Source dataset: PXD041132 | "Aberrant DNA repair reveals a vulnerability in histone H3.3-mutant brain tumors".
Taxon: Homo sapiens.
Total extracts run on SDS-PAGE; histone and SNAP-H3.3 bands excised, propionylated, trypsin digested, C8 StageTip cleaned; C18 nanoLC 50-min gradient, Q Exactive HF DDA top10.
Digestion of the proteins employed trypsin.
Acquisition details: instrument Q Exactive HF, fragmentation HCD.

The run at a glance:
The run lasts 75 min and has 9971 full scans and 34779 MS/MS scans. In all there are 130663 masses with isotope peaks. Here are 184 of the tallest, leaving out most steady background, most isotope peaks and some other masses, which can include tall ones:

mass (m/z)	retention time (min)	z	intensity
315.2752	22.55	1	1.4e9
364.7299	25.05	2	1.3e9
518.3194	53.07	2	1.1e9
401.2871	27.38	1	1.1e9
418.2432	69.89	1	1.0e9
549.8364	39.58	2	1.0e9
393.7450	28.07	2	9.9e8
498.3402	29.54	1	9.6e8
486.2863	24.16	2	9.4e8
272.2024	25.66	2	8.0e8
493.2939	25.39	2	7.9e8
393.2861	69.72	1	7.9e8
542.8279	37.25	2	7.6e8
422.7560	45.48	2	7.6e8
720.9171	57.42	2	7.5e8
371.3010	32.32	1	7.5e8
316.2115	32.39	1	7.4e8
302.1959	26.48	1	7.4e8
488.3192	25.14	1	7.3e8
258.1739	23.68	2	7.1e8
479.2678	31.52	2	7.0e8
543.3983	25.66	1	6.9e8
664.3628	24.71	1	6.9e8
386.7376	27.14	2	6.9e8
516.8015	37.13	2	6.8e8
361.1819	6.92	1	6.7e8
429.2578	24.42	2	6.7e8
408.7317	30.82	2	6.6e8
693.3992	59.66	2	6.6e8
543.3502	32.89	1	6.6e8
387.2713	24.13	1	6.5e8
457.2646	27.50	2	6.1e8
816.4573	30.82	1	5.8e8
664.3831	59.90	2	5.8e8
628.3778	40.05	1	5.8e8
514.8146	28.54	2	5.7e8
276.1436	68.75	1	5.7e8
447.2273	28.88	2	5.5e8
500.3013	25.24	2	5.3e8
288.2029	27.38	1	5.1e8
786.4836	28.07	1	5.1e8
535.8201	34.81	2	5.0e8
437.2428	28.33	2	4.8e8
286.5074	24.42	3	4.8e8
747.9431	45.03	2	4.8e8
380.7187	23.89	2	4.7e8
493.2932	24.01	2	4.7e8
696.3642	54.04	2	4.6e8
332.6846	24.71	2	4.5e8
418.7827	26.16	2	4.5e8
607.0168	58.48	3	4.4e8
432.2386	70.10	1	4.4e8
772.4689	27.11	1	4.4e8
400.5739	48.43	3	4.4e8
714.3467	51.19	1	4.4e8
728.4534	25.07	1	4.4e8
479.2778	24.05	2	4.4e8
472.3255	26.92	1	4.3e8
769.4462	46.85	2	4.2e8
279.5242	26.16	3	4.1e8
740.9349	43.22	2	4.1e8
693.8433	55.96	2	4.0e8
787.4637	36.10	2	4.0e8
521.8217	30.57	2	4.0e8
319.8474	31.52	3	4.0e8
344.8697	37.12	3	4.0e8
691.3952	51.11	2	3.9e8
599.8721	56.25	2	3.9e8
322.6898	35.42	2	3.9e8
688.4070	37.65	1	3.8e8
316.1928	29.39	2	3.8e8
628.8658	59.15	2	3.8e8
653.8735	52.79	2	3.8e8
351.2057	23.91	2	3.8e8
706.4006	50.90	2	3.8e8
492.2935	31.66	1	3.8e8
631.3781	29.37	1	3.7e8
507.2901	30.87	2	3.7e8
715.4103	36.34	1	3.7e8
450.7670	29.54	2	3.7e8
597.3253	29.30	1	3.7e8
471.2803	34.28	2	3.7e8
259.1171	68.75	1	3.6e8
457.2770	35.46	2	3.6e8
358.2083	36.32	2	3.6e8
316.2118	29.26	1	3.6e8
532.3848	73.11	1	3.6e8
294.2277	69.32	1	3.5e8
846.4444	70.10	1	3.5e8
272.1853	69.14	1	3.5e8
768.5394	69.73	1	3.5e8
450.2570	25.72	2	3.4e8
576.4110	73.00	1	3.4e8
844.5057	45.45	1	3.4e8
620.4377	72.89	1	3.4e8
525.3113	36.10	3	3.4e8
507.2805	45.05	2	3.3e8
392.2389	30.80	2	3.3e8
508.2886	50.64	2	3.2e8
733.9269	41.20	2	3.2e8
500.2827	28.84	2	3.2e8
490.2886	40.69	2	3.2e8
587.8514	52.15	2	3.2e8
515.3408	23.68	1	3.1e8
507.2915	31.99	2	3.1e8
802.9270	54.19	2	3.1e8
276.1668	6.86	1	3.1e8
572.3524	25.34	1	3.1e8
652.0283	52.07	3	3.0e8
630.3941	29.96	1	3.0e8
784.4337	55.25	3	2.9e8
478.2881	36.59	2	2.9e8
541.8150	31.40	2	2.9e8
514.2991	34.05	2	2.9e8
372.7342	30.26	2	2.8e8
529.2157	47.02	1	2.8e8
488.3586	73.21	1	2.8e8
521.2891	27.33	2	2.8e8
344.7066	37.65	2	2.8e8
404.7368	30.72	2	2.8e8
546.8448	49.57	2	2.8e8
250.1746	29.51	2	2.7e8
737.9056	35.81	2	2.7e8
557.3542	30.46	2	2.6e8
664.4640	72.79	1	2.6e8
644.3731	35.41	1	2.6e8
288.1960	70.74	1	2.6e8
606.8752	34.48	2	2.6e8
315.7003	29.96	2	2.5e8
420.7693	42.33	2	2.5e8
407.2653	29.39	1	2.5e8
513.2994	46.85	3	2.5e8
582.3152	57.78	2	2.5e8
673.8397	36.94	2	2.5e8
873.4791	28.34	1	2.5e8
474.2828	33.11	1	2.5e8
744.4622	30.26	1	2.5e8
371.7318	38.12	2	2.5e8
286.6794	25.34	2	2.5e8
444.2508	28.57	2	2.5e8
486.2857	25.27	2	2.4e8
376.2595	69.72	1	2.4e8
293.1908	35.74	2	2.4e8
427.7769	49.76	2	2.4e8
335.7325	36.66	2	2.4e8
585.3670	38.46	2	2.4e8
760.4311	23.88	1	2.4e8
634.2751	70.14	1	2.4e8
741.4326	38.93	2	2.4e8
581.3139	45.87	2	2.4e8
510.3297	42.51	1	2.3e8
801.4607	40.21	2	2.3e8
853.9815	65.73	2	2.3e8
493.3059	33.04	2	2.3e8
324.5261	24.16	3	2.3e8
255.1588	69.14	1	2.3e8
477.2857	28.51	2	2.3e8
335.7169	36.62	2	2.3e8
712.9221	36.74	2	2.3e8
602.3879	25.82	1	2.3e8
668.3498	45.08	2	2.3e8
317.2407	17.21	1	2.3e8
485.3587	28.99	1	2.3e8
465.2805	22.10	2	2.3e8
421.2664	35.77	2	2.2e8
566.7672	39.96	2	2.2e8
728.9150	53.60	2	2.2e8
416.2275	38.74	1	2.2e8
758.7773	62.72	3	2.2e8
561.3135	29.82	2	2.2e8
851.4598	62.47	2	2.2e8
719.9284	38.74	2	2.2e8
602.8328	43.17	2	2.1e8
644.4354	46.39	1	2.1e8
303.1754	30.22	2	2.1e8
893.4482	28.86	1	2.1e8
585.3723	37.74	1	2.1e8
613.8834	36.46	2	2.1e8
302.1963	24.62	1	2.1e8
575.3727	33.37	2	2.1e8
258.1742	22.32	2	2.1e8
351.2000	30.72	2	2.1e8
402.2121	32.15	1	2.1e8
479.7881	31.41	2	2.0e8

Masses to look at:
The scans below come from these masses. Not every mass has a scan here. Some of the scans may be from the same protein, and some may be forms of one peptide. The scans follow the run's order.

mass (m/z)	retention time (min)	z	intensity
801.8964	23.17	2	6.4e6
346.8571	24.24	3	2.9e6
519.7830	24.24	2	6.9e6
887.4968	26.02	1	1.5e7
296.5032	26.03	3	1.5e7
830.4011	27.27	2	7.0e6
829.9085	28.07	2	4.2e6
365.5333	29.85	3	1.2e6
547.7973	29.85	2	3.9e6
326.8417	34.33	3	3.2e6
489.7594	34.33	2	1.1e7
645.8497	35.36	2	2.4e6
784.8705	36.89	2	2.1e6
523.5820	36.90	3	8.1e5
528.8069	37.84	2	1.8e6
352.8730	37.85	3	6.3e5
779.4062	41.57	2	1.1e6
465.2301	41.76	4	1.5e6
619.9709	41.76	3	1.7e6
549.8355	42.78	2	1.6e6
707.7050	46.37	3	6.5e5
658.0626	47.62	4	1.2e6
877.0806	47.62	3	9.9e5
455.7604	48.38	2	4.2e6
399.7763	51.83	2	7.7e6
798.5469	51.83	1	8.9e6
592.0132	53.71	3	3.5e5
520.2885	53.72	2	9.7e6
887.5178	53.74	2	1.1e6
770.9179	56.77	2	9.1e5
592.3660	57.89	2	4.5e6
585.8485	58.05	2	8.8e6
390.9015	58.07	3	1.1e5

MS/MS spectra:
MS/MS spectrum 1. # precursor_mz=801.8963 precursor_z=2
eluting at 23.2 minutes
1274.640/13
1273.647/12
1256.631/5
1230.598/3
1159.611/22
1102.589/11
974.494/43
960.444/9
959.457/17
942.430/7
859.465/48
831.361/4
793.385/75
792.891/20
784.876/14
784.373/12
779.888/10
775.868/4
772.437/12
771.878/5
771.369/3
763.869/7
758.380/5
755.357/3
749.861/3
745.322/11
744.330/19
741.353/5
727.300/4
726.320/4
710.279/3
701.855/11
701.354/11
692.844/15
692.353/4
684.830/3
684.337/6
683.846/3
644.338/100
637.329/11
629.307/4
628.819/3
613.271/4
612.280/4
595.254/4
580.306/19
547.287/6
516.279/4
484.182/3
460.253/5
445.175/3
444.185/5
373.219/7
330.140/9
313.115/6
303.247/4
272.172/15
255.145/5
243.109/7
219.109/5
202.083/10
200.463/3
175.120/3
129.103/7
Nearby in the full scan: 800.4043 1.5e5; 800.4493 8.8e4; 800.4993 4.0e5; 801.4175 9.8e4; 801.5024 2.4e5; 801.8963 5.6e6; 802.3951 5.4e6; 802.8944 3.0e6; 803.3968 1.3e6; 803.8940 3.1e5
Annotated peaks:
175.120	y1
202.083	b2
243.109	int(NQ)
255.145	y2-17
272.172	y2
313.115	b3-17
330.140	b3
373.219	y3
444.185	b4
460.253	y4
484.182	b5-17
547.287	y5
580.306	y11^2+
612.280	b6-17
628.819	y12-17^2+
629.307	b6
637.329	y12^2+
644.338	y6
692.353	y13-18^2+
692.844	y13-17^2+
701.354	y13^2+
701.855	y13^2+ 13C
726.320	b7-18
727.300	b7-17
744.330	b7
749.861	y14-17^2+
758.380	y14^2+
772.437	y7
792.891	parent-18^2+
793.385	parent-17^2+
831.361	b8
859.465	y8
942.430	b9-17
959.457	b9
974.494	y9
1102.589	y10
1159.611	y11
1256.631	y12-17
1273.647	y12
1274.640	y12 13C
Proposed peptide: SNQNGKDSKPSSTPR
How sure: 0.99
Protein: Nucleophosmin (NPM1, P06748)

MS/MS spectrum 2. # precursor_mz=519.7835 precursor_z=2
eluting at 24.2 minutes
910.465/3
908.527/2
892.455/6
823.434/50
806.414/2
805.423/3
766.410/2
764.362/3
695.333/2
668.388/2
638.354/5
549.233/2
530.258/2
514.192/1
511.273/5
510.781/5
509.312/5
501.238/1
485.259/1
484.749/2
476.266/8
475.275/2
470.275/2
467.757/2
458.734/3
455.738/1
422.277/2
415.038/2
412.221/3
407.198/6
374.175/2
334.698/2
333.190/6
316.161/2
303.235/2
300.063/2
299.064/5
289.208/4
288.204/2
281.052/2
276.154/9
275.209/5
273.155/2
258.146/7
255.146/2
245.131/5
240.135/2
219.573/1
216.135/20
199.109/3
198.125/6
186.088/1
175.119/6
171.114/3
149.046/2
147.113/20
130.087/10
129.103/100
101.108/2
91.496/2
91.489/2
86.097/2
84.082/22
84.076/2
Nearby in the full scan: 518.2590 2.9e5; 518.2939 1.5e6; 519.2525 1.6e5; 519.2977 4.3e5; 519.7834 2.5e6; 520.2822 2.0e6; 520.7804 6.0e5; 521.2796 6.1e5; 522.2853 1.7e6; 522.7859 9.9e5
Annotated peaks:
84.082	Imm-K-17
101.108	Imm-K
129.103	y1-18
130.087	y1-17
147.113	y1
186.088	int(GQ)
198.125	b2-18
199.109	b2-17
216.135	b2
255.146	b3-18
273.155	b3
275.209	y2
412.221	y7^2+
422.277	y3
467.757	y8-17^2+
476.266	y8^2+
509.312	y4
510.781	parent-18^2+
511.273	parent-17^2+
530.258	b5
638.354	y5
764.362	b7
766.410	y6
805.423	y7-18
806.414	y7-17
823.434	y7
892.455	b8
Proposed peptide: SKGQESFKK
How sure: 0.99
Protein: Nucleophosmin (NPM1, P06748)

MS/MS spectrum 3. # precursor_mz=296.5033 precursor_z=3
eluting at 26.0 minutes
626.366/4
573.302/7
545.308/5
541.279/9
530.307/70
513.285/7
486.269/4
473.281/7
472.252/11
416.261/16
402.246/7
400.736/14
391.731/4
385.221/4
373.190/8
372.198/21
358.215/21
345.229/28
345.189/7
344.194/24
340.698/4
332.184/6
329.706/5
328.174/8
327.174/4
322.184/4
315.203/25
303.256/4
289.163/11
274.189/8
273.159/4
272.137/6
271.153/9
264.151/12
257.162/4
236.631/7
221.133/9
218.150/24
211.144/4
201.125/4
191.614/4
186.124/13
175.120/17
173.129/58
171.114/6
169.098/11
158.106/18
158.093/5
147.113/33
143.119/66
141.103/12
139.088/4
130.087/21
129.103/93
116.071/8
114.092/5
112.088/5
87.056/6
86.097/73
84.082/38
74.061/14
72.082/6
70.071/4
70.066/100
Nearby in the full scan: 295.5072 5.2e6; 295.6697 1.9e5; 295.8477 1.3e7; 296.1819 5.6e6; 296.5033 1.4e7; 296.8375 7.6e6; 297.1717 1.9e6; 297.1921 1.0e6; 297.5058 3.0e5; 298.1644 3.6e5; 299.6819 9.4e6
Annotated peaks:
70.066	Imm-P
74.061	y1^2+
84.082	Imm-K-17
86.097	Imm-L/I
112.088	Imm-R-17
129.103	y1-18
130.087	y1-17
141.103	int(PA-28)
147.113	y1
158.106	y3^2+
169.098	int(PA)
173.129	a2
201.125	b2
218.150	y2
236.631	b4^2+
272.137	int(RD)
315.203	y3
344.194	y6^2+
385.221	int(IRD)
391.731	y7-18^2+
400.736	y7^2+
472.252	b4
486.269	int(IRDT)
545.308	a5
573.302	b5
Proposed peptide: SIRDTPAK
How sure: 0.99
Protein: Nucleophosmin (NPM1, P06748)

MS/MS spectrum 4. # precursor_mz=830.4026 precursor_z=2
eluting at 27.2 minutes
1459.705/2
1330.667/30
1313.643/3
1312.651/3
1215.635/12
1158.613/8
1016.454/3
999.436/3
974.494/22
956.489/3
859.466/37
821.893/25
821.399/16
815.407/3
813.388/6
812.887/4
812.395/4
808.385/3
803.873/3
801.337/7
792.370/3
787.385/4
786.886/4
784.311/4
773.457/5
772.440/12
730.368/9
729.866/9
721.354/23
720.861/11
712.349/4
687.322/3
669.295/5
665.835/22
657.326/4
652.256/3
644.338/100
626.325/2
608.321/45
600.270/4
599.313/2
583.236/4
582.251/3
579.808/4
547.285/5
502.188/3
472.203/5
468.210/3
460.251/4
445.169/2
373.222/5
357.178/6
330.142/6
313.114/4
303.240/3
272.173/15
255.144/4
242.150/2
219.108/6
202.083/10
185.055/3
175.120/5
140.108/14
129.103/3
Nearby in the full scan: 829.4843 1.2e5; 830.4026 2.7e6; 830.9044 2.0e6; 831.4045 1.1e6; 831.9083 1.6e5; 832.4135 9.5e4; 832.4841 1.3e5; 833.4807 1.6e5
Against scan 1, the neutral mass is about 57.01 Da heavier. Shared peaks include scan 1's y2, y3, y4, y5, y6, y7, y8 and y9. Moved by the same mass, divided by the ion's charge: scan 1's b7 to 801.337, y12 to 1330.667, y12^2+ to 665.835, y13^2+ to 729.866, y14^2+ to 786.886.
Annotated peaks:
175.120	y1
185.055	b2-17
202.083	b2
255.144	y2-17
272.173	y2
313.114	b3-17
330.142	b3
373.222	y3
460.251	y4
547.285	y5
626.325	y6-18
644.338	y6
657.326	y12-17^2+
665.835	y12^2+
669.295	b6-17
720.861	y13-18^2+
721.354	y13-17^2+
729.866	y13^2+
730.368	y13^2+ 13C
772.440	y7
784.311	b7-17
786.886	y14^2+
787.385	y14^2+ 13C
801.337	b7
821.399	parent-18^2+
821.893	parent-17^2+
859.466	y8
956.489	y9-18
974.494	y9
999.436	b9-17
1312.651	y12-18
1313.643	y12-17
1330.667	y12
Proposed peptide: SNQNGK(+57.02)DSKPSSTPR
How sure: 0.70
Protein: Nucleophosmin (NPM1, P06748), if the peptide is right

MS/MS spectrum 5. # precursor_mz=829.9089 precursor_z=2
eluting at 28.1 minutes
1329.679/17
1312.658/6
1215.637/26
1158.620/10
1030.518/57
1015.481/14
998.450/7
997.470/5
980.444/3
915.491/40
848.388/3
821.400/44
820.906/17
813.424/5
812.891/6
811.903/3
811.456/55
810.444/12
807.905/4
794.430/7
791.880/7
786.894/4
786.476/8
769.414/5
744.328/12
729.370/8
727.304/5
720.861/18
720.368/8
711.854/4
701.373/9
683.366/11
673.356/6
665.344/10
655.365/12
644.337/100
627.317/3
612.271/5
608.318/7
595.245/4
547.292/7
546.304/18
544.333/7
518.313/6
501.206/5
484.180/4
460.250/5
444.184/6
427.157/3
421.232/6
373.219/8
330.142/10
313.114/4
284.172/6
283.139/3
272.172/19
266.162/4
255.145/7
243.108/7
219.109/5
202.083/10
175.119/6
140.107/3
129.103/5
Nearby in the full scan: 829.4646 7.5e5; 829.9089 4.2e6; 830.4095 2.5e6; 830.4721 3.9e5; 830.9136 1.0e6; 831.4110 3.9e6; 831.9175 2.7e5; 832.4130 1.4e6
Relative to scan 1, this peptide measures about 56.03 Da heavier. Recurring here: that scan's b3, b4, b7, y1, y2, y3, y4 and y6. Shifted by that mass: scan 1's b9 to 1015.481, y8 to 915.491, y9 to 1030.518, y10 to 1158.620, y11 to 1215.637.
Annotated peaks:
175.119	y1
202.083	b2
243.108	int(NQ)
255.145	y2-17
272.172	y2
313.114	b3-17
330.142	b3
373.219	y3
427.157	b4-17
444.184	b4
460.250	y4
484.180	b5-17
501.206	b5
608.318	y11^2+
612.271	b6-17
644.337	y6
665.344	y12^2+
720.368	y13-18^2+
720.861	y13-17^2+
727.304	b7-17
729.370	y13^2+
744.328	b7
810.444	y7-18
820.906	parent-18^2+
821.400	parent-17^2+
915.491	y8
997.470	b9-18
998.450	b9-17
1015.481	b9
1030.518	y9
1158.620	y10
1215.637	y11
1312.658	y12-17
1329.679	y12
Proposed peptide: SNQNGKDSK(+56.03)PSSTPR
How sure: 0.90
Protein: Nucleophosmin (NPM1, P06748)

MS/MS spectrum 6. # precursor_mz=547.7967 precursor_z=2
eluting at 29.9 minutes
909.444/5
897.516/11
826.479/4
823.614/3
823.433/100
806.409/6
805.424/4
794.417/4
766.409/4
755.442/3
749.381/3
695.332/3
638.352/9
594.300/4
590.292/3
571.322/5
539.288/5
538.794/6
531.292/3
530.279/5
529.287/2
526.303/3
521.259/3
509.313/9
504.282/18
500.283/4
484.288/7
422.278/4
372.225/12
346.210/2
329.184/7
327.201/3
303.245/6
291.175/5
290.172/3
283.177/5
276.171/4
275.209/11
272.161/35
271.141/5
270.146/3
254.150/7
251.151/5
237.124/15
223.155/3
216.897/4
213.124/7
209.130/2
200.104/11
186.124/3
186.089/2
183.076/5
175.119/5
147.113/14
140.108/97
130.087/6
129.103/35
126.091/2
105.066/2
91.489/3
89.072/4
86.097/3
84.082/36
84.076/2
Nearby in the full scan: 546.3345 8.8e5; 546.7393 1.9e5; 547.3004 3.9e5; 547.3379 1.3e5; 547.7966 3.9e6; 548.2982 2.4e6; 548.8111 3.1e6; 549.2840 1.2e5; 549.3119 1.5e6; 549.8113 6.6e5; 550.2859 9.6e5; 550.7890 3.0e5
Against scan 2, the neutral mass is about 56.03 Da heavier. Shared peaks include that scan's y1, y2, y3, y4, y5, y6 and y7. Moved by the same mass, divided by the ion's charge: that scan's b2 to 272.161, b3 to 329.184, y8^2+ to 504.282.
Annotated peaks:
84.082	Imm-K-17
129.103	y1-18
130.087	y1-17
147.113	y1
186.089	int(GQ)
254.150	b2-18
272.161	b2
275.209	y2
276.171	int(FK)
329.184	b3
422.278	y3
504.282	y8^2+
509.313	y4
538.794	parent-18^2+
539.288	parent-17^2+
638.352	y5
749.381	y6-17
766.409	y6
805.424	y7-18
806.409	y7-17
823.433	y7
Proposed peptide: SK(+56.03)GQESFKK
How sure: 0.90
Protein: Nucleophosmin (NPM1, P06748)

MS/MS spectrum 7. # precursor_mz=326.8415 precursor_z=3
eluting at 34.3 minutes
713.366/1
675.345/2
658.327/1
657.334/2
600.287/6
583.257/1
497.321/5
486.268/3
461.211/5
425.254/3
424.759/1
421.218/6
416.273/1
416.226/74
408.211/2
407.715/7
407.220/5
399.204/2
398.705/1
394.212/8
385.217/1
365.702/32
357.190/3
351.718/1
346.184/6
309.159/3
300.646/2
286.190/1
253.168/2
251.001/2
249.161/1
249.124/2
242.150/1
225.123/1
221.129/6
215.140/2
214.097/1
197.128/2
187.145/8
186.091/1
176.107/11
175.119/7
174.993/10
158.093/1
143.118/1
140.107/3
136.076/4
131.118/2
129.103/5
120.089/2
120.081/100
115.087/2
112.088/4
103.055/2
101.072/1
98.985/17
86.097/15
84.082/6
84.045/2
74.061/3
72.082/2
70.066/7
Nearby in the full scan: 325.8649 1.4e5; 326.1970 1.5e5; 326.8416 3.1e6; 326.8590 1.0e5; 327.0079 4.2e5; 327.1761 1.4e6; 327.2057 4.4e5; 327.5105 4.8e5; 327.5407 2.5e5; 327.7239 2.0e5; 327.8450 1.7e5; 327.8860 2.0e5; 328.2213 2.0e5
Annotated peaks:
74.061	Imm-T
86.097	Imm-L/I
112.088	Imm-R-17
120.081	Imm-F
158.093	y1-17
175.119	y1
187.145	int(TL-28)
197.128	int(TL-18)
215.140	int(TL)
221.129	a2
249.124	b2
300.646	y5-17^2+
309.159	y5^2+
346.184	y3
357.190	y6-17^2+
365.702	y6^2+
385.217	int(LRD)
407.220	y7-18^2+
407.715	y7-17^2+
416.226	y7^2+
461.211	y4
486.268	int(TLRD)
600.287	y5-17
713.366	y6-17
Proposed peptide: FTLRDGNR
How sure: 0.99
Protein: Elongation factor Tu, mitochondrial (TUFM, P49411)

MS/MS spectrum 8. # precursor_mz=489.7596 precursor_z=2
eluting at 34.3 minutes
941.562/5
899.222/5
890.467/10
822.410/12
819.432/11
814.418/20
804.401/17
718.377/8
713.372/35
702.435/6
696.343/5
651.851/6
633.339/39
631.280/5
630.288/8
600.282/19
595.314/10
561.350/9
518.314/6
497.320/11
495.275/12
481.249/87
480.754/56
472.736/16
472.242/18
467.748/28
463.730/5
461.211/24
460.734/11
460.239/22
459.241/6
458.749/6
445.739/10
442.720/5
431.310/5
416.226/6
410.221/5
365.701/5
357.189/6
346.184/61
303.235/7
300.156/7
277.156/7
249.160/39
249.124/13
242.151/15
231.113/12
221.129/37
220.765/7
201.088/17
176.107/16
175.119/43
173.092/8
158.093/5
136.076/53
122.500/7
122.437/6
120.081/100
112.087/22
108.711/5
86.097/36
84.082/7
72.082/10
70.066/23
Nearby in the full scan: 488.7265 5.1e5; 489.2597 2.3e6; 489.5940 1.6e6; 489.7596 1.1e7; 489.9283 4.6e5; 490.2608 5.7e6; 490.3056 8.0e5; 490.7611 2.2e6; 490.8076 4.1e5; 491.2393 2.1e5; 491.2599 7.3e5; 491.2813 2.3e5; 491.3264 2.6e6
The same neutral mass as scan 7, at another charge and at about the same time. Shared peaks include that scan's b2, y1, y3, y4, y6^2+ and y7^2+.
Annotated peaks:
86.097	Imm-L/I
112.087	Imm-R-17
120.081	Imm-F
158.093	y1-17
175.119	y1
221.129	a2
249.124	b2
300.156	y5-18^2+
346.184	y3
357.189	y6-17^2+
365.701	y6^2+
416.226	y7^2+
461.211	y4
480.754	parent-18^2+
481.249	parent-17^2+
518.314	b4
600.282	y5-17
633.339	b5
713.372	y6-17
804.401	b7
814.418	y7-17
Proposed peptide: FTLRDGNR
How sure: 0.90
Protein: Elongation factor Tu, mitochondrial (TUFM, P49411)

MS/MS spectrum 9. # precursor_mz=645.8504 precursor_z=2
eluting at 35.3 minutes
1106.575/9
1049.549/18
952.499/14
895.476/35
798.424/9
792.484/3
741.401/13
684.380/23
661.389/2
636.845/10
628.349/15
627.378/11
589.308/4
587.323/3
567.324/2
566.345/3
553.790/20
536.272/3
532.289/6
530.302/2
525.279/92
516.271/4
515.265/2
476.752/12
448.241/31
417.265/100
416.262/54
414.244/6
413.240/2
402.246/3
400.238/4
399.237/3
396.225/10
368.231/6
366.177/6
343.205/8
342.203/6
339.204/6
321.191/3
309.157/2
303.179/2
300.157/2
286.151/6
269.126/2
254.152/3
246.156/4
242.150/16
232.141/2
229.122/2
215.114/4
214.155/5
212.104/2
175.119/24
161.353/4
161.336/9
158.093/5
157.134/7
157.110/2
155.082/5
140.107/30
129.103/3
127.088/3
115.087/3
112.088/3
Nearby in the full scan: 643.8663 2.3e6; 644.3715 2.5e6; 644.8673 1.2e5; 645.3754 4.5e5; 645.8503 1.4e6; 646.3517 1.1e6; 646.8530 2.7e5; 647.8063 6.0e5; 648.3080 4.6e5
Annotated peaks:
112.088	Imm-R-17
127.088	int(GP-28)
155.082	int(GP)
157.110	y1-18
157.134	a1
158.093	y1-17
175.119	y1
212.104	int(GPG)
214.155	a2
242.150	b2
246.156	y2
269.126	int(GPGG)
309.157	int(GPGP)
321.191	b3-18
339.204	b3
366.177	int(PGPGG)
368.231	a4
396.225	b4
402.246	y4
448.241	y11^2+
476.752	y12^2+
525.279	y13^2+
530.302	y6
532.289	b6-18
553.790	y14^2+
587.323	y7
589.308	b7-18
636.845	parent-18^2+
684.380	y8
741.401	y9
798.424	y10
895.476	y11
952.499	y12
1049.549	y13
1106.575	y14
Proposed peptide: K(+56.03)GPGPGGPGGAGVAR
How sure: 0.90
Protein: Neurogranin (NRGN, Q92686)

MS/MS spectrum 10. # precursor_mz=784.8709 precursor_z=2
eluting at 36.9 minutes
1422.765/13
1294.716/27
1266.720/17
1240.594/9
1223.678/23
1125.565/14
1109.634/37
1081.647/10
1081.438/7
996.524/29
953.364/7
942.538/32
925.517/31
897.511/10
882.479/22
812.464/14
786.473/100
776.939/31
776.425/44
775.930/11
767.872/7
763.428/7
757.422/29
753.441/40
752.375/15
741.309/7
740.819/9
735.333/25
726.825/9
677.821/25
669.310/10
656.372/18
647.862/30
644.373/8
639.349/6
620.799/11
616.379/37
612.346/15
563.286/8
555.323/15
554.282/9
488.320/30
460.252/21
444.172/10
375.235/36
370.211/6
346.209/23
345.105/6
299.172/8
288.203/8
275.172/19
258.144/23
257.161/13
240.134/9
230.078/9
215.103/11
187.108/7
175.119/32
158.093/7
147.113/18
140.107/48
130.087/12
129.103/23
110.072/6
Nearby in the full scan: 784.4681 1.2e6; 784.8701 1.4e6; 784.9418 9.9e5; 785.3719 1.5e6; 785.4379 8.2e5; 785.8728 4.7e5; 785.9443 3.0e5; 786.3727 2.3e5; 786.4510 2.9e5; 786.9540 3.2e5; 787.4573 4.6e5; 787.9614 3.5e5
Annotated peaks:
110.072	Imm-H
158.093	y1-17
175.119	y1
187.108	a2
215.103	b2
288.203	y2
345.105	int(DND)
375.235	y3
444.172	b4
488.320	y4
554.282	y9-18^2+
563.286	y9^2+
616.379	y5
620.799	y10^2+
669.310	y11-17^2+
677.821	y11^2+
726.825	y12-17^2+
735.333	y12^2+
753.441	y6
882.479	y7
953.364	b8
996.524	y8
1125.565	y9
1240.594	y10
Proposed peptide: VDNDENEHQLSLR
How sure: 0.99
Protein: Nucleophosmin (NPM1, P06748)

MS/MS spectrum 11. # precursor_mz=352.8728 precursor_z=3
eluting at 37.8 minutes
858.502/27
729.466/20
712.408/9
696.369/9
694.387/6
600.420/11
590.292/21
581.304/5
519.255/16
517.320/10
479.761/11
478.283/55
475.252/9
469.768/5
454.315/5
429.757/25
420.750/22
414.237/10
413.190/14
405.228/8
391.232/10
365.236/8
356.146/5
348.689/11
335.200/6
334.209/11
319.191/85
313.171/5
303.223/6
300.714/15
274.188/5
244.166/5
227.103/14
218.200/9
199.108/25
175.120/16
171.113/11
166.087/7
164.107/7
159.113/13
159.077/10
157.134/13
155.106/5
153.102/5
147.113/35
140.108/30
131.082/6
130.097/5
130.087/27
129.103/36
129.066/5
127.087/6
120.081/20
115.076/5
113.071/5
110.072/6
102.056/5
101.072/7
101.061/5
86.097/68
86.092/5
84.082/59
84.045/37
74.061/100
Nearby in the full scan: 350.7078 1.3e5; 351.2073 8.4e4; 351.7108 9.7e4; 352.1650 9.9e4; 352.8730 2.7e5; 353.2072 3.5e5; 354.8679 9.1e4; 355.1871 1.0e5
Annotated peaks:
74.061	y1^2+
84.045	Imm-E-18
84.082	Imm-K-17
86.097	Imm-L/I
102.056	Imm-E
129.103	y1-18
130.087	y1-17
147.113	y1
171.113	a2
199.108	b2
227.103	int(PE)
300.714	y5^2+
319.191	y8^3+
356.146	int(PEE)
365.236	y6^2+
420.750	y7-18^2+
429.757	y7^2+
454.315	int(LRAI)
469.768	y8-17^2+
478.283	y8^2+
600.420	y5
696.369	int(PEELRA)
729.466	y6
858.502	y7
Proposed peptide: TPEELRAIK
How sure: 0.99
Protein: Annexin A5 (ANXA5, P08758)

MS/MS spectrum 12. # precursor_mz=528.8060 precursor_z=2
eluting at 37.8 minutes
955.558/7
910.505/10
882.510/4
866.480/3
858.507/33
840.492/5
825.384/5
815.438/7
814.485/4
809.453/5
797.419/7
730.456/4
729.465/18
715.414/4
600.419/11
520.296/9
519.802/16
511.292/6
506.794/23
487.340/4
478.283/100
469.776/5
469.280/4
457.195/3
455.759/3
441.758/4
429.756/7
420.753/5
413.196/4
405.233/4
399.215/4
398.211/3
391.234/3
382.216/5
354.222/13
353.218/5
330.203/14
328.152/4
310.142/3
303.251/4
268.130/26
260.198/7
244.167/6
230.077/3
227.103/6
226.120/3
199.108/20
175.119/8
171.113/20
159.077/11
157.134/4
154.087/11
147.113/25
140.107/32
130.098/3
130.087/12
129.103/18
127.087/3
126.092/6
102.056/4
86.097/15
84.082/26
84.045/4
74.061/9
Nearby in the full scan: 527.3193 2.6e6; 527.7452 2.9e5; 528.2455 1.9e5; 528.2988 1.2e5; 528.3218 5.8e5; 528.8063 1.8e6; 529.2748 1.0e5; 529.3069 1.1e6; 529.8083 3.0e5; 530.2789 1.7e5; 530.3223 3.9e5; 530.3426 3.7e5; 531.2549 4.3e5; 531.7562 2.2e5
Same neutral mass as scan 11, in a different charge state and at about the same time. Recurring here: scan 11's b2, y1, y5, y6, y7, y7^2+ and y8^2+.
Annotated peaks:
74.061	a1
84.045	Imm-E-18
84.082	Imm-K-17
86.097	Imm-L/I
102.056	Imm-E
129.103	y1-18
130.087	y1-17
147.113	y1
171.113	a2
199.108	b2
227.103	int(PE)
260.198	y2
310.142	b3-18
328.152	b3
399.215	b7^2+
420.753	y7-18^2+
429.756	y7^2+
455.759	b8^2+
457.195	b4
469.280	y8-18^2+
469.776	y8-17^2+
478.283	y8^2+
487.340	y4
519.802	parent-18^2+
520.296	parent-17^2+
600.419	y5
729.465	y6
797.419	b7
840.492	y7-18
858.507	y7
882.510	a8
910.505	b8
955.558	y8
Proposed peptide: TPEELRAIK
How sure: 0.99
Protein: Annexin A5 (ANXA5, P08758)

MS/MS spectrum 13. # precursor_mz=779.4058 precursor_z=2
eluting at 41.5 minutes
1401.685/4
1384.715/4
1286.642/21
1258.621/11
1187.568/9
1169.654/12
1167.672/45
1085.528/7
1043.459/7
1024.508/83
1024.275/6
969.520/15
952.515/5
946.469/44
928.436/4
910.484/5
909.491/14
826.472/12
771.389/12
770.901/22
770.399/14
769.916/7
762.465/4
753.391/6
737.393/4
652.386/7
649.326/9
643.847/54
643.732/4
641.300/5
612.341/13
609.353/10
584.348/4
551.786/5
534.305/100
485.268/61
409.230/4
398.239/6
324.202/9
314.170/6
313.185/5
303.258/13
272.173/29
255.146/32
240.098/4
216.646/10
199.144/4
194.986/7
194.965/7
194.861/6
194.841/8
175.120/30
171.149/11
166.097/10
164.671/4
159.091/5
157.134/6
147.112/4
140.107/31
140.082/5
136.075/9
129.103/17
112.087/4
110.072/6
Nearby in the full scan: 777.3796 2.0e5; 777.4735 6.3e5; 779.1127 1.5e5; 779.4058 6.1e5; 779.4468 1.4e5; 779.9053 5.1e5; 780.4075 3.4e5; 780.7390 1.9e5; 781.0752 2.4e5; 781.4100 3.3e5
Annotated peaks:
112.087	Imm-R-17
136.075	Imm-Y
175.120	y1
255.146	y2-17
272.173	y2
314.170	int(EK(+56.03))
534.305	y4
551.786	y9^2+
612.341	b5
643.847	y10^2+
649.326	y5
770.399	parent-18^2+
770.901	parent-17^2+
909.491	b8
946.469	y8
1024.508	b9
1085.528	y9-17
1187.568	b10
1286.642	b11
Proposed peptide: AAEK(+56.03)RPAEDYVPR
How sure: 0.90
Protein: Transcription elongation factor A protein-like 3 (TCEAL3, Q969E4) (or a close relative)

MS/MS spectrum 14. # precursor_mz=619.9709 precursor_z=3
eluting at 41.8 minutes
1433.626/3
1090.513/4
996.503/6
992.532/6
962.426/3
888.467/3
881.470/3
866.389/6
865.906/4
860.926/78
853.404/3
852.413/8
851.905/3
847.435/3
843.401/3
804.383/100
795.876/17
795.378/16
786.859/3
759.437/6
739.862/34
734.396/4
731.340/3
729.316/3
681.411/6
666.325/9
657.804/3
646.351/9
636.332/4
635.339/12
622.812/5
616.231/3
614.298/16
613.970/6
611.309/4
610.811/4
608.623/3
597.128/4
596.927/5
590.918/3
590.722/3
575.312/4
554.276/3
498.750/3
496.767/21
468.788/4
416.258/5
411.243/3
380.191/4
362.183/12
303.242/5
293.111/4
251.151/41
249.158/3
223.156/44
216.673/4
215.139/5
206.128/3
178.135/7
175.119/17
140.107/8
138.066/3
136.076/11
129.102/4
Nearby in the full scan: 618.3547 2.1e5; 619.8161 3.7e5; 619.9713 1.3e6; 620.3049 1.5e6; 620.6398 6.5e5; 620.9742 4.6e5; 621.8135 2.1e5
Annotated peaks:
136.076	Imm-Y
175.119	y1
223.156	a2
251.151	b2
362.183	b3-18
380.191	b3
416.258	y3
496.767	y7^2+
554.276	y8^2+
613.970	parent-18^3+
614.298	b5
622.812	y9^2+
657.804	y10-17^2+
666.325	y10^2+
731.340	y11-17^2+
739.862	y11^2+
795.378	y12-18^2+
795.876	y12-17^2+
804.383	y12^2+
847.435	y6-17
852.413	y13-17^2+
860.926	y13^2+
866.389	b7
992.532	y7
1090.513	y8-17
Proposed peptide: HLEFSHDQYRELQR
How sure: 0.99
Protein: N-acetylneuraminate-9-phosphate synthase (NANS, Q9NR45)

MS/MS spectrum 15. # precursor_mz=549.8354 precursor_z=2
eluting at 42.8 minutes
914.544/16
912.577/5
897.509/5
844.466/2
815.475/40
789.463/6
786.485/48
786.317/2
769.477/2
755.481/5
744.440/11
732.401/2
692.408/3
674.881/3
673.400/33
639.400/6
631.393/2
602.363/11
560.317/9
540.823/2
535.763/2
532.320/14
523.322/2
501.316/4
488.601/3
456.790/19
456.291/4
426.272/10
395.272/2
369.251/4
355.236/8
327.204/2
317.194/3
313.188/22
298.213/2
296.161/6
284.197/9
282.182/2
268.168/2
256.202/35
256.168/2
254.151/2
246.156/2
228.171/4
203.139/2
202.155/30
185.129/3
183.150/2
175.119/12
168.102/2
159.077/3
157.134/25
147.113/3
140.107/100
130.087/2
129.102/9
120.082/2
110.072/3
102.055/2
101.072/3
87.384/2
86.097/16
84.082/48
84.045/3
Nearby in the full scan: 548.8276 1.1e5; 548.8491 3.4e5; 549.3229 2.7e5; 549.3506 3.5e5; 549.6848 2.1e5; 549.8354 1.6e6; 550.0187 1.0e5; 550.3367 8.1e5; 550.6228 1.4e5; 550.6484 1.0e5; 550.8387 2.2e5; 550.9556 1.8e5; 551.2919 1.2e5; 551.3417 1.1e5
Annotated peaks:
84.045	Imm-Q-17
86.097	Imm-L/I
101.072	Imm-Q
157.134	a1
175.119	y1
256.168	int(AAI)
256.202	a2
284.197	b2
355.236	b3
426.272	b4
560.317	y5
673.400	y6
744.440	y7
815.475	y8
914.544	y9
Proposed peptide: K(+56.03)VAAISVAQR
How sure: 0.65
Could also be: (+56.03)-KVAAISVAQR, probability 0.25
Too few site-determining ions to place the modification firmly.
Protein: Probable ATP-dependent RNA helicase DHX40 (DHX40, Q8IX18)

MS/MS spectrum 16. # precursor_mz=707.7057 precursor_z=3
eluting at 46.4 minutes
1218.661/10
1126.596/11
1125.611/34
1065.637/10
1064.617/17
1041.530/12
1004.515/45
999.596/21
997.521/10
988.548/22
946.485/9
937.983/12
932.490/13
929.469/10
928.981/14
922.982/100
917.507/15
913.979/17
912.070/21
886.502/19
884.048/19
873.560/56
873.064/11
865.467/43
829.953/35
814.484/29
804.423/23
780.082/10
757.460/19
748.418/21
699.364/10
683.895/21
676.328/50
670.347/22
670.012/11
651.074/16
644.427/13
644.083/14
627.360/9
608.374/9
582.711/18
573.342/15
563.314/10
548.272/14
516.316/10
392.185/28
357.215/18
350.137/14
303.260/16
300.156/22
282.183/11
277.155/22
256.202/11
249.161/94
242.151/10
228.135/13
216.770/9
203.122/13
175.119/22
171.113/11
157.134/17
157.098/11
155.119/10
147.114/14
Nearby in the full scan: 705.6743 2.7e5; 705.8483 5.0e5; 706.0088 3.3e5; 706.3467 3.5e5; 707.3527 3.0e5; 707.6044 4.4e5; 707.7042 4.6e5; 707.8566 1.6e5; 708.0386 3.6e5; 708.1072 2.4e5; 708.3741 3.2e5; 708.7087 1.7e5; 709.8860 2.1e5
Annotated peaks:
147.114	y1
249.161	a2
277.155	b2
350.137	int(YDA)
392.185	b3
548.272	y5
563.314	y11^2+
627.360	y12^2+
670.012	y18^3+
670.347	y18^3+ 13C
676.328	y7
683.895	y13^2+
748.418	y14^2+
804.423	y8
829.953	y15^2+
865.467	y16^2+
913.979	y17-18^2+
917.507	y9
922.982	y17^2+
988.548	y10
1004.515	y18^2+
1125.611	y11
Proposed peptide: LYDAYELKHALKGAGTNEK
How sure: 0.99
Protein: Annexin A5 (ANXA5, P08758)

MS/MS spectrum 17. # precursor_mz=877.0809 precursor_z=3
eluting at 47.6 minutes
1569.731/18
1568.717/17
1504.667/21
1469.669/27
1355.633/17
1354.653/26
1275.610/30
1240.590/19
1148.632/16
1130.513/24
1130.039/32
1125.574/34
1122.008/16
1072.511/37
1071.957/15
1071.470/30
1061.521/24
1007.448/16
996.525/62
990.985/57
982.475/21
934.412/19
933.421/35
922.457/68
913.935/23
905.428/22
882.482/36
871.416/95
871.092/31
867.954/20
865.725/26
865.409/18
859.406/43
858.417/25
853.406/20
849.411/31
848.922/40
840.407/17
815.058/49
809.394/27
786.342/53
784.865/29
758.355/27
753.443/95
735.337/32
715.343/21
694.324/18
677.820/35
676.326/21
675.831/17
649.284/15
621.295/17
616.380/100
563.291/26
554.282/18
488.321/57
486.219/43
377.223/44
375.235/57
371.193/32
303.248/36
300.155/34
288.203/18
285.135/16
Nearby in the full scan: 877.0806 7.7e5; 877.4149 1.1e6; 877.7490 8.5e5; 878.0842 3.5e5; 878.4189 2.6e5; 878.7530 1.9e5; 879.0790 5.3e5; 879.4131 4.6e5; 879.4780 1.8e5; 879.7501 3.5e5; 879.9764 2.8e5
Compared with scan 10, this peptide measures about 1060.49 Da heavier. Recurring here: that scan's y6, y7, y8, y9, y9^2+, y10, y11^2+ and y12^2+. Shifted by that mass: scan 10's b2 to 1275.610 (b10 here), b4 to 1504.667 (b12 here).
Annotated peaks:
285.135	int(HF)
288.203	y2
300.155	int(DK(+56.03))
371.193	b3
375.235	y3
377.223	y6^2+
486.219	b4
488.321	y4
554.282	y9-18^2+
563.291	y9^2+
616.380	y5
649.284	b5
677.820	y11^2+
735.337	y12^2+
753.443	y6
784.865	y13^2+
786.342	b6
815.058	y19^3+
840.407	y14-17^2+
848.922	y14^2+
853.406	y20^3+
871.092	parent-18^3+
871.416	parent-17^3+
882.482	y7
913.935	y15-17^2+
922.457	y15^2+
933.421	b7
982.475	y16-17^2+
990.985	y16^2+
996.525	y8
1007.448	b16^2+
1061.521	b8
1071.470	b17^2+
1072.511	y17^2+
1125.574	y9
1130.039	y18^2+
1240.590	y10
1275.610	b10
1354.653	y11
1469.669	y12
1504.667	b12
1568.717	y13
1569.731	y13 13C
Proposed peptide: ADK(+56.03)DYHFKVDNDENEHQLSLR
How sure: 0.90
Protein: Nucleophosmin (NPM1, P06748)

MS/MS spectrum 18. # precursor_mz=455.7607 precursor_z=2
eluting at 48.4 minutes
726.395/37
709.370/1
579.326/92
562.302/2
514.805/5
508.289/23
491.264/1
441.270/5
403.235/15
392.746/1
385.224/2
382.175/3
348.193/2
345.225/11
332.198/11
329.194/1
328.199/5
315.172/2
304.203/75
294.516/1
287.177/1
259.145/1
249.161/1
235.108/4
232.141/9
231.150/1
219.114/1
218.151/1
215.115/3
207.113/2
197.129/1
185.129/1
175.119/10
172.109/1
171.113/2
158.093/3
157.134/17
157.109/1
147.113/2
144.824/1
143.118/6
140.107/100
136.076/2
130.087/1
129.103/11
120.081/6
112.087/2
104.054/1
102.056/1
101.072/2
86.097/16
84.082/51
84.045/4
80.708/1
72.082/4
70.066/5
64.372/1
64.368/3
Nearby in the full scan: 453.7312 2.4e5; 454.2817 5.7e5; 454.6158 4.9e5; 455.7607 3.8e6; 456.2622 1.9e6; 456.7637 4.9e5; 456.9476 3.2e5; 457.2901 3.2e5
Annotated peaks:
86.097	Imm-L/I
112.087	Imm-R-17
120.081	Imm-F
136.076	Imm-Y
143.118	int(LG-28)
157.109	y1-18
157.134	a1
158.093	y1-17
171.113	int(LG)
175.119	y1
207.113	int(AY-28)
215.115	y2-17
219.114	int(FA)
232.141	y2
235.108	int(AY)
304.203	a2
315.172	b2-17
328.199	y3-17
332.198	b2
345.225	y3
348.193	int(AYL)
382.175	int(FAY)
385.224	b3-18
403.235	b3
491.264	y4-17
508.289	y4
562.302	y5-17
579.326	y5
709.370	y6-17
726.395	y6
Proposed peptide: K(+56.03)FAYLGR
How sure: 0.50
Could also be: (+56.03)-KFAYLGR, probability 0.40
Too few site-determining ions to place the modification firmly.
Protein: Large ribosomal subunit protein uL13 (RPL13A, P40429)

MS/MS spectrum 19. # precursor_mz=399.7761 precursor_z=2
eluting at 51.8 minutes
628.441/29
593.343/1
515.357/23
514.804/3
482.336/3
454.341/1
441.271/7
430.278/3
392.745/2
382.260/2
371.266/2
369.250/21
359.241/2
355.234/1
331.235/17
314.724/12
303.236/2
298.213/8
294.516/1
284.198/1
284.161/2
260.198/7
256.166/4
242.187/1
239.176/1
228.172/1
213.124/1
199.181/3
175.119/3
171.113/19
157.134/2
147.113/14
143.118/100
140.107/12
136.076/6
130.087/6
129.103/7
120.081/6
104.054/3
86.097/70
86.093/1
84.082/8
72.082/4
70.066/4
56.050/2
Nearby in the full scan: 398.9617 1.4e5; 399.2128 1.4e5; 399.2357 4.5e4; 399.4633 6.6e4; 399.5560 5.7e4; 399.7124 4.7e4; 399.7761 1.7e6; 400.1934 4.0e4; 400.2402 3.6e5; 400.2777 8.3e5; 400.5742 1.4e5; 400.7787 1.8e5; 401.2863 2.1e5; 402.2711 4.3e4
Annotated peaks:
84.082	Imm-K-17
86.097	Imm-L/I
129.103	y1-18
130.087	y1-17
143.118	a2
147.113	y1
171.113	b2
228.172	int(K(+56.03)A-28)
242.187	y2-18
256.166	int(K(+56.03)A)
260.198	y2
284.198	b3
298.213	int(LK(+56.03))
314.724	y5^2+
331.235	y3
369.250	int(LK(+56.03)A)
371.266	y6^2+
482.336	int(LLK(+56.03)A)
515.357	y4
628.441	y5
Proposed peptide: GLLK(+56.03)ALK
How sure: 0.90
Protein: Chloride intracellular channel protein 1 (CLIC1, O00299) (or a close relative)

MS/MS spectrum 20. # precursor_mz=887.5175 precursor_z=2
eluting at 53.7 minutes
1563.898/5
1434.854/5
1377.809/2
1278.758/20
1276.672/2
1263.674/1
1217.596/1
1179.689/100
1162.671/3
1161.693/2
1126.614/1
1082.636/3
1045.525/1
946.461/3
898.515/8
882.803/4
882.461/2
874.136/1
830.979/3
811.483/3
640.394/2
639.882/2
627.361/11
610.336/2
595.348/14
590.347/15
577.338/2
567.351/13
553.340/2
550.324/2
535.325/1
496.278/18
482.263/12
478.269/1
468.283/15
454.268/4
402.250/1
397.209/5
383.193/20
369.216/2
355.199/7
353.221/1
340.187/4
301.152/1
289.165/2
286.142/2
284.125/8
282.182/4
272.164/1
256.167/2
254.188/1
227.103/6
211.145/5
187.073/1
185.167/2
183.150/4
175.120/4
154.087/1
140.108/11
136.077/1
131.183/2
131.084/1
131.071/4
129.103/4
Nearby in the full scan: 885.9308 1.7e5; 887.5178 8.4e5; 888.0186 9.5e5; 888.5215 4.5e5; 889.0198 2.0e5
Annotated peaks:
175.120	y1
183.150	a2
187.073	int(EG)
211.145	b2
227.103	int(PE)
254.188	int(PK(+56.03)-28)
256.167	int(GVV)
272.164	int(K(+56.03)S)
282.182	int(PK(+56.03))
284.125	int(PEG)
286.142	int(EGV)
289.165	y2
340.187	b3
353.221	int(GVVP)
369.216	a4
383.193	int(PEGV)
397.209	b4
402.250	y3
468.283	a5
478.269	b5-18
482.263	int(PEGVV)
496.278	b5
553.340	int(PK(+56.03)SK(+56.03))
567.351	a6
577.338	b6-18
590.347	y9^2+
595.348	b6
610.336	y5-17
627.361	y5
639.882	y10^2+
811.483	y6
830.979	y14^2+
898.515	y7
1082.636	y8
1161.693	y9-18
1162.671	y9-17
1179.689	y9
1278.758	y10
1434.854	y12
1563.898	y13
Proposed peptide: LPEGVVPK(+56.03)SK(+56.03)PQLNR
How sure: 0.90
Protein: Large ribosomal subunit protein mL66 (MRPS18A, Q9NVS2)

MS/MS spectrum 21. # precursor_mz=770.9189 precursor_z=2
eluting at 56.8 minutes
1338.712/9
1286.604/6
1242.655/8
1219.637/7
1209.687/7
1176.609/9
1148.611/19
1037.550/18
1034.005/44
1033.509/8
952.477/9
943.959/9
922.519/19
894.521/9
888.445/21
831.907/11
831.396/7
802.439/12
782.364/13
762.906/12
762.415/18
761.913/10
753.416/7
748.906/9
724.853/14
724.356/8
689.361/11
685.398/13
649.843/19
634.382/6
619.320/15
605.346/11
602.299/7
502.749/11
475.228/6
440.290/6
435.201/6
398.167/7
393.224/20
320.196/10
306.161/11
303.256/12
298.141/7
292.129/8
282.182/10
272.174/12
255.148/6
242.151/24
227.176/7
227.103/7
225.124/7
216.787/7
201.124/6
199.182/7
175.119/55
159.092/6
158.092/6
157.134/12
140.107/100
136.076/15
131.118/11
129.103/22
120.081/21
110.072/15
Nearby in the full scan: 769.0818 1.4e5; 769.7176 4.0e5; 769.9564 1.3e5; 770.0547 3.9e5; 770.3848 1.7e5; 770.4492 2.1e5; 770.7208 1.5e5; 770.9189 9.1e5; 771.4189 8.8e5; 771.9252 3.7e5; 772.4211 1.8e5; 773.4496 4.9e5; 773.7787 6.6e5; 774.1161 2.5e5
Annotated peaks:
120.081	Imm-F
136.076	Imm-Y
157.134	a1
158.092	y1-17
175.119	y1
298.141	int(PEA)
320.196	a2
393.224	y3
602.299	y5-17
619.320	y5
761.913	parent-18^2+
762.415	parent-18^2+ 13C
894.521	a7
922.519	b7
1037.550	y9
1148.611	b9
1176.609	y10-17
1219.637	b10
1338.712	y11-18
Proposed peptide: K(+56.03)YRGFTIPEAFR
How sure: 0.35
Protein: Chloride intracellular channel protein 1 (CLIC1, O00299), if the peptide is right

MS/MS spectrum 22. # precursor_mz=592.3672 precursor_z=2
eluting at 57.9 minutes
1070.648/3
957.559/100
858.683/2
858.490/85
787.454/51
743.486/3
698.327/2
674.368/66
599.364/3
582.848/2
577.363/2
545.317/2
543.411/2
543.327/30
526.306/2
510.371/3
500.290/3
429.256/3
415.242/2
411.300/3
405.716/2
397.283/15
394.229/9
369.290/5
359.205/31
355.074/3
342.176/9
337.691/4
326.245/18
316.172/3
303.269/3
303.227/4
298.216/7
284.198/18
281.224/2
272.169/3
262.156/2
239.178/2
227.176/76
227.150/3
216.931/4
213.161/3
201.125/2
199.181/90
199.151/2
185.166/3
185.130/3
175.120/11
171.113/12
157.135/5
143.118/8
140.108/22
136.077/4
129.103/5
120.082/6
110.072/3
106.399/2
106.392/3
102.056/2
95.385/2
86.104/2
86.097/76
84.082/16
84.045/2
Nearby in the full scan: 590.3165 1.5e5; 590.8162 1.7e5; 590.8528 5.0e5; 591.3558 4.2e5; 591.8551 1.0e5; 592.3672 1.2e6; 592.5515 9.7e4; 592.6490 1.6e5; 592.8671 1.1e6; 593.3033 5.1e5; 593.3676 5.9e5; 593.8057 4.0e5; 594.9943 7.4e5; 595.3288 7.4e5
Annotated peaks:
86.097	Imm-L/I
143.118	int(VA-28)
157.135	int(AL-28)
171.113	int(VA)
175.120	y1
185.130	int(AL)
185.166	int(IV-28)
199.181	a2
213.161	int(IV)
227.176	b2
262.156	y2
284.198	int(IVA)
316.172	int(MK(+56.03))
326.245	b3
337.691	y5^2+
342.176	y3-17
359.205	y3
369.290	a4
394.229	y6^2+
397.283	b4
415.242	int(VALM)
429.256	int(LMK(+56.03))
500.290	int(ALMK(+56.03))
510.371	b5
526.306	y4-17
543.327	y4
674.368	y5
787.454	y6
858.490	y7
957.559	y8
1070.648	y9
Proposed peptide: LIVALMK(+56.03)PSR
How sure: 0.90
Protein: Annexin A5 (ANXA5, P08758)

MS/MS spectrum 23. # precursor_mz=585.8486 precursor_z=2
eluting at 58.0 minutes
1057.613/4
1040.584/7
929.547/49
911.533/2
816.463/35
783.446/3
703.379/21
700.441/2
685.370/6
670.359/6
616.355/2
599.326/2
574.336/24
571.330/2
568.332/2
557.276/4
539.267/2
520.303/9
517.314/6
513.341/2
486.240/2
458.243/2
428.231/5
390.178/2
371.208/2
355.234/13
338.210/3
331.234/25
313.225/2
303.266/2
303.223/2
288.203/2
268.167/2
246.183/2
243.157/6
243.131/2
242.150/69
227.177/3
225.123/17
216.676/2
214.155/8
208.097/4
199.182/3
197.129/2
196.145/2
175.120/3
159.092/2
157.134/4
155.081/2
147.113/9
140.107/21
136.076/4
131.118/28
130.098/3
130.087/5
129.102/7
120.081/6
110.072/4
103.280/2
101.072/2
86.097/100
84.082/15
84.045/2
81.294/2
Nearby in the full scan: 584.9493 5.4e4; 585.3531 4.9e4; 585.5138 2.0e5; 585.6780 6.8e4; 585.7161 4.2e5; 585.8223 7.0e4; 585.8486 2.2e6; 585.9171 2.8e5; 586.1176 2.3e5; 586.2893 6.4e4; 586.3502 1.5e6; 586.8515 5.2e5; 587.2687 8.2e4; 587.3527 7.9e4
Annotated peaks:
84.045	Imm-E-18
84.082	Imm-K-17
86.097	Imm-L/I
101.072	Imm-Q
129.102	y1-18
130.087	y1-17
147.113	y1
159.092	Imm-W
199.182	int(IL-28)
214.155	a2
225.123	b2-17
227.177	int(IL)
242.150	b2
313.225	y2-18
331.234	y2
338.210	b3-17
355.234	b3
371.208	int(WK(+56.03))
428.231	int(GWK(+56.03))
517.314	y3
520.303	y8-18^2+
557.276	int(EGWK(+56.03))
574.336	y4
685.370	y5-18
703.379	y5
816.463	y6
911.533	y7-18
929.547	y7
1040.584	y8-17
1057.613	y8
Proposed peptide: IQILEGWK(+56.03)K
How sure: 0.90
Protein: NAD(P)H dehydrogenase [quinone] 1 (NQO1, P15559)

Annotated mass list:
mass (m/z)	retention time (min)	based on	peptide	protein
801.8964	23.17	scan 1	SNQNGKDSKPSSTPR	NPM1
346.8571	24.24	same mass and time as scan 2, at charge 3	SKGQESFKK	NPM1
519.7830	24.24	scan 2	SKGQESFKK	NPM1
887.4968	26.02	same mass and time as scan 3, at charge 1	SIRDTPAK	NPM1
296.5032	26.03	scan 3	SIRDTPAK	NPM1
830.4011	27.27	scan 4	SNQNGK(+57.02)DSKPSSTPR (uncertain)	NPM1, if the peptide is right
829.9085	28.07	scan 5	SNQNGKDSK(+56.03)PSSTPR	NPM1
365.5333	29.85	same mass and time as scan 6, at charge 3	SK(+56.03)GQESFKK	NPM1
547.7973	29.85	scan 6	SK(+56.03)GQESFKK	NPM1
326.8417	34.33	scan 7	FTLRDGNR	TUFM
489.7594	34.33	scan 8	FTLRDGNR	TUFM
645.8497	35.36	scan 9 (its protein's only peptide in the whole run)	K(+56.03)GPGPGGPGGAGVAR	NRGN (rests on one peptide)
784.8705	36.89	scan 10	VDNDENEHQLSLR	NPM1
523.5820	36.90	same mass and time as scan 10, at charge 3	VDNDENEHQLSLR	NPM1
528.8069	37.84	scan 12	TPEELRAIK	ANXA5
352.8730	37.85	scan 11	TPEELRAIK	ANXA5
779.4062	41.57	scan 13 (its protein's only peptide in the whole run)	AAEK(+56.03)RPAEDYVPR	TCEAL3 (or a close relative) (rests on one peptide)
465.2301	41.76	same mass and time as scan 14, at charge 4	HLEFSHDQYRELQR	NANS
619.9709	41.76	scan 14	HLEFSHDQYRELQR	NANS
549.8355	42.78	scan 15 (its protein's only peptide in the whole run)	K(+56.03)VAAISVAQR (site uncertain)	DHX40 (rests on one peptide)
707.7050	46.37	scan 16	LYDAYELKHALKGAGTNEK	ANXA5
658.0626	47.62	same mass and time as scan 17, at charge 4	ADK(+56.03)DYHFKVDNDENEHQLSLR	NPM1
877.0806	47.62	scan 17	ADK(+56.03)DYHFKVDNDENEHQLSLR	NPM1
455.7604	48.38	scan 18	K(+56.03)FAYLGR (site uncertain)	RPL13A
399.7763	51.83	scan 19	GLLK(+56.03)ALK	CLIC1 (or a close relative)
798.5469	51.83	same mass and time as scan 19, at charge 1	GLLK(+56.03)ALK	CLIC1 (or a close relative)
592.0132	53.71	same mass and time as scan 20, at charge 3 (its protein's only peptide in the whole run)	LPEGVVPK(+56.03)SK(+56.03)PQLNR	MRPS18A (rests on one peptide)
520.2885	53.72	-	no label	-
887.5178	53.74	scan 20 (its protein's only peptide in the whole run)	LPEGVVPK(+56.03)SK(+56.03)PQLNR	MRPS18A (rests on one peptide)
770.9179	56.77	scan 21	K(+56.03)YRGFTIPEAFR (only a guess)	CLIC1, if the peptide is right
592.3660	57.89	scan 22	LIVALMK(+56.03)PSR	ANXA5
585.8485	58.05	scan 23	IQILEGWK(+56.03)K	NQO1
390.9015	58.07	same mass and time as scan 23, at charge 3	IQILEGWK(+56.03)K	NQO1

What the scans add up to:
- Scans 1, 2, 3, 5, 6, 10 and 17: 5 peptides of Nucleophosmin (NPM1, P06748). These scans cover residues 25-45, 195-202 and 207-230 of its 294 residues. Scan 4 may belong here too.
- Scans 11, 12, 16 and 22: 3 peptides of Annexin A5 (ANXA5, P08758). These scans cover residues 80-108 and 118-126 of its 320 residues.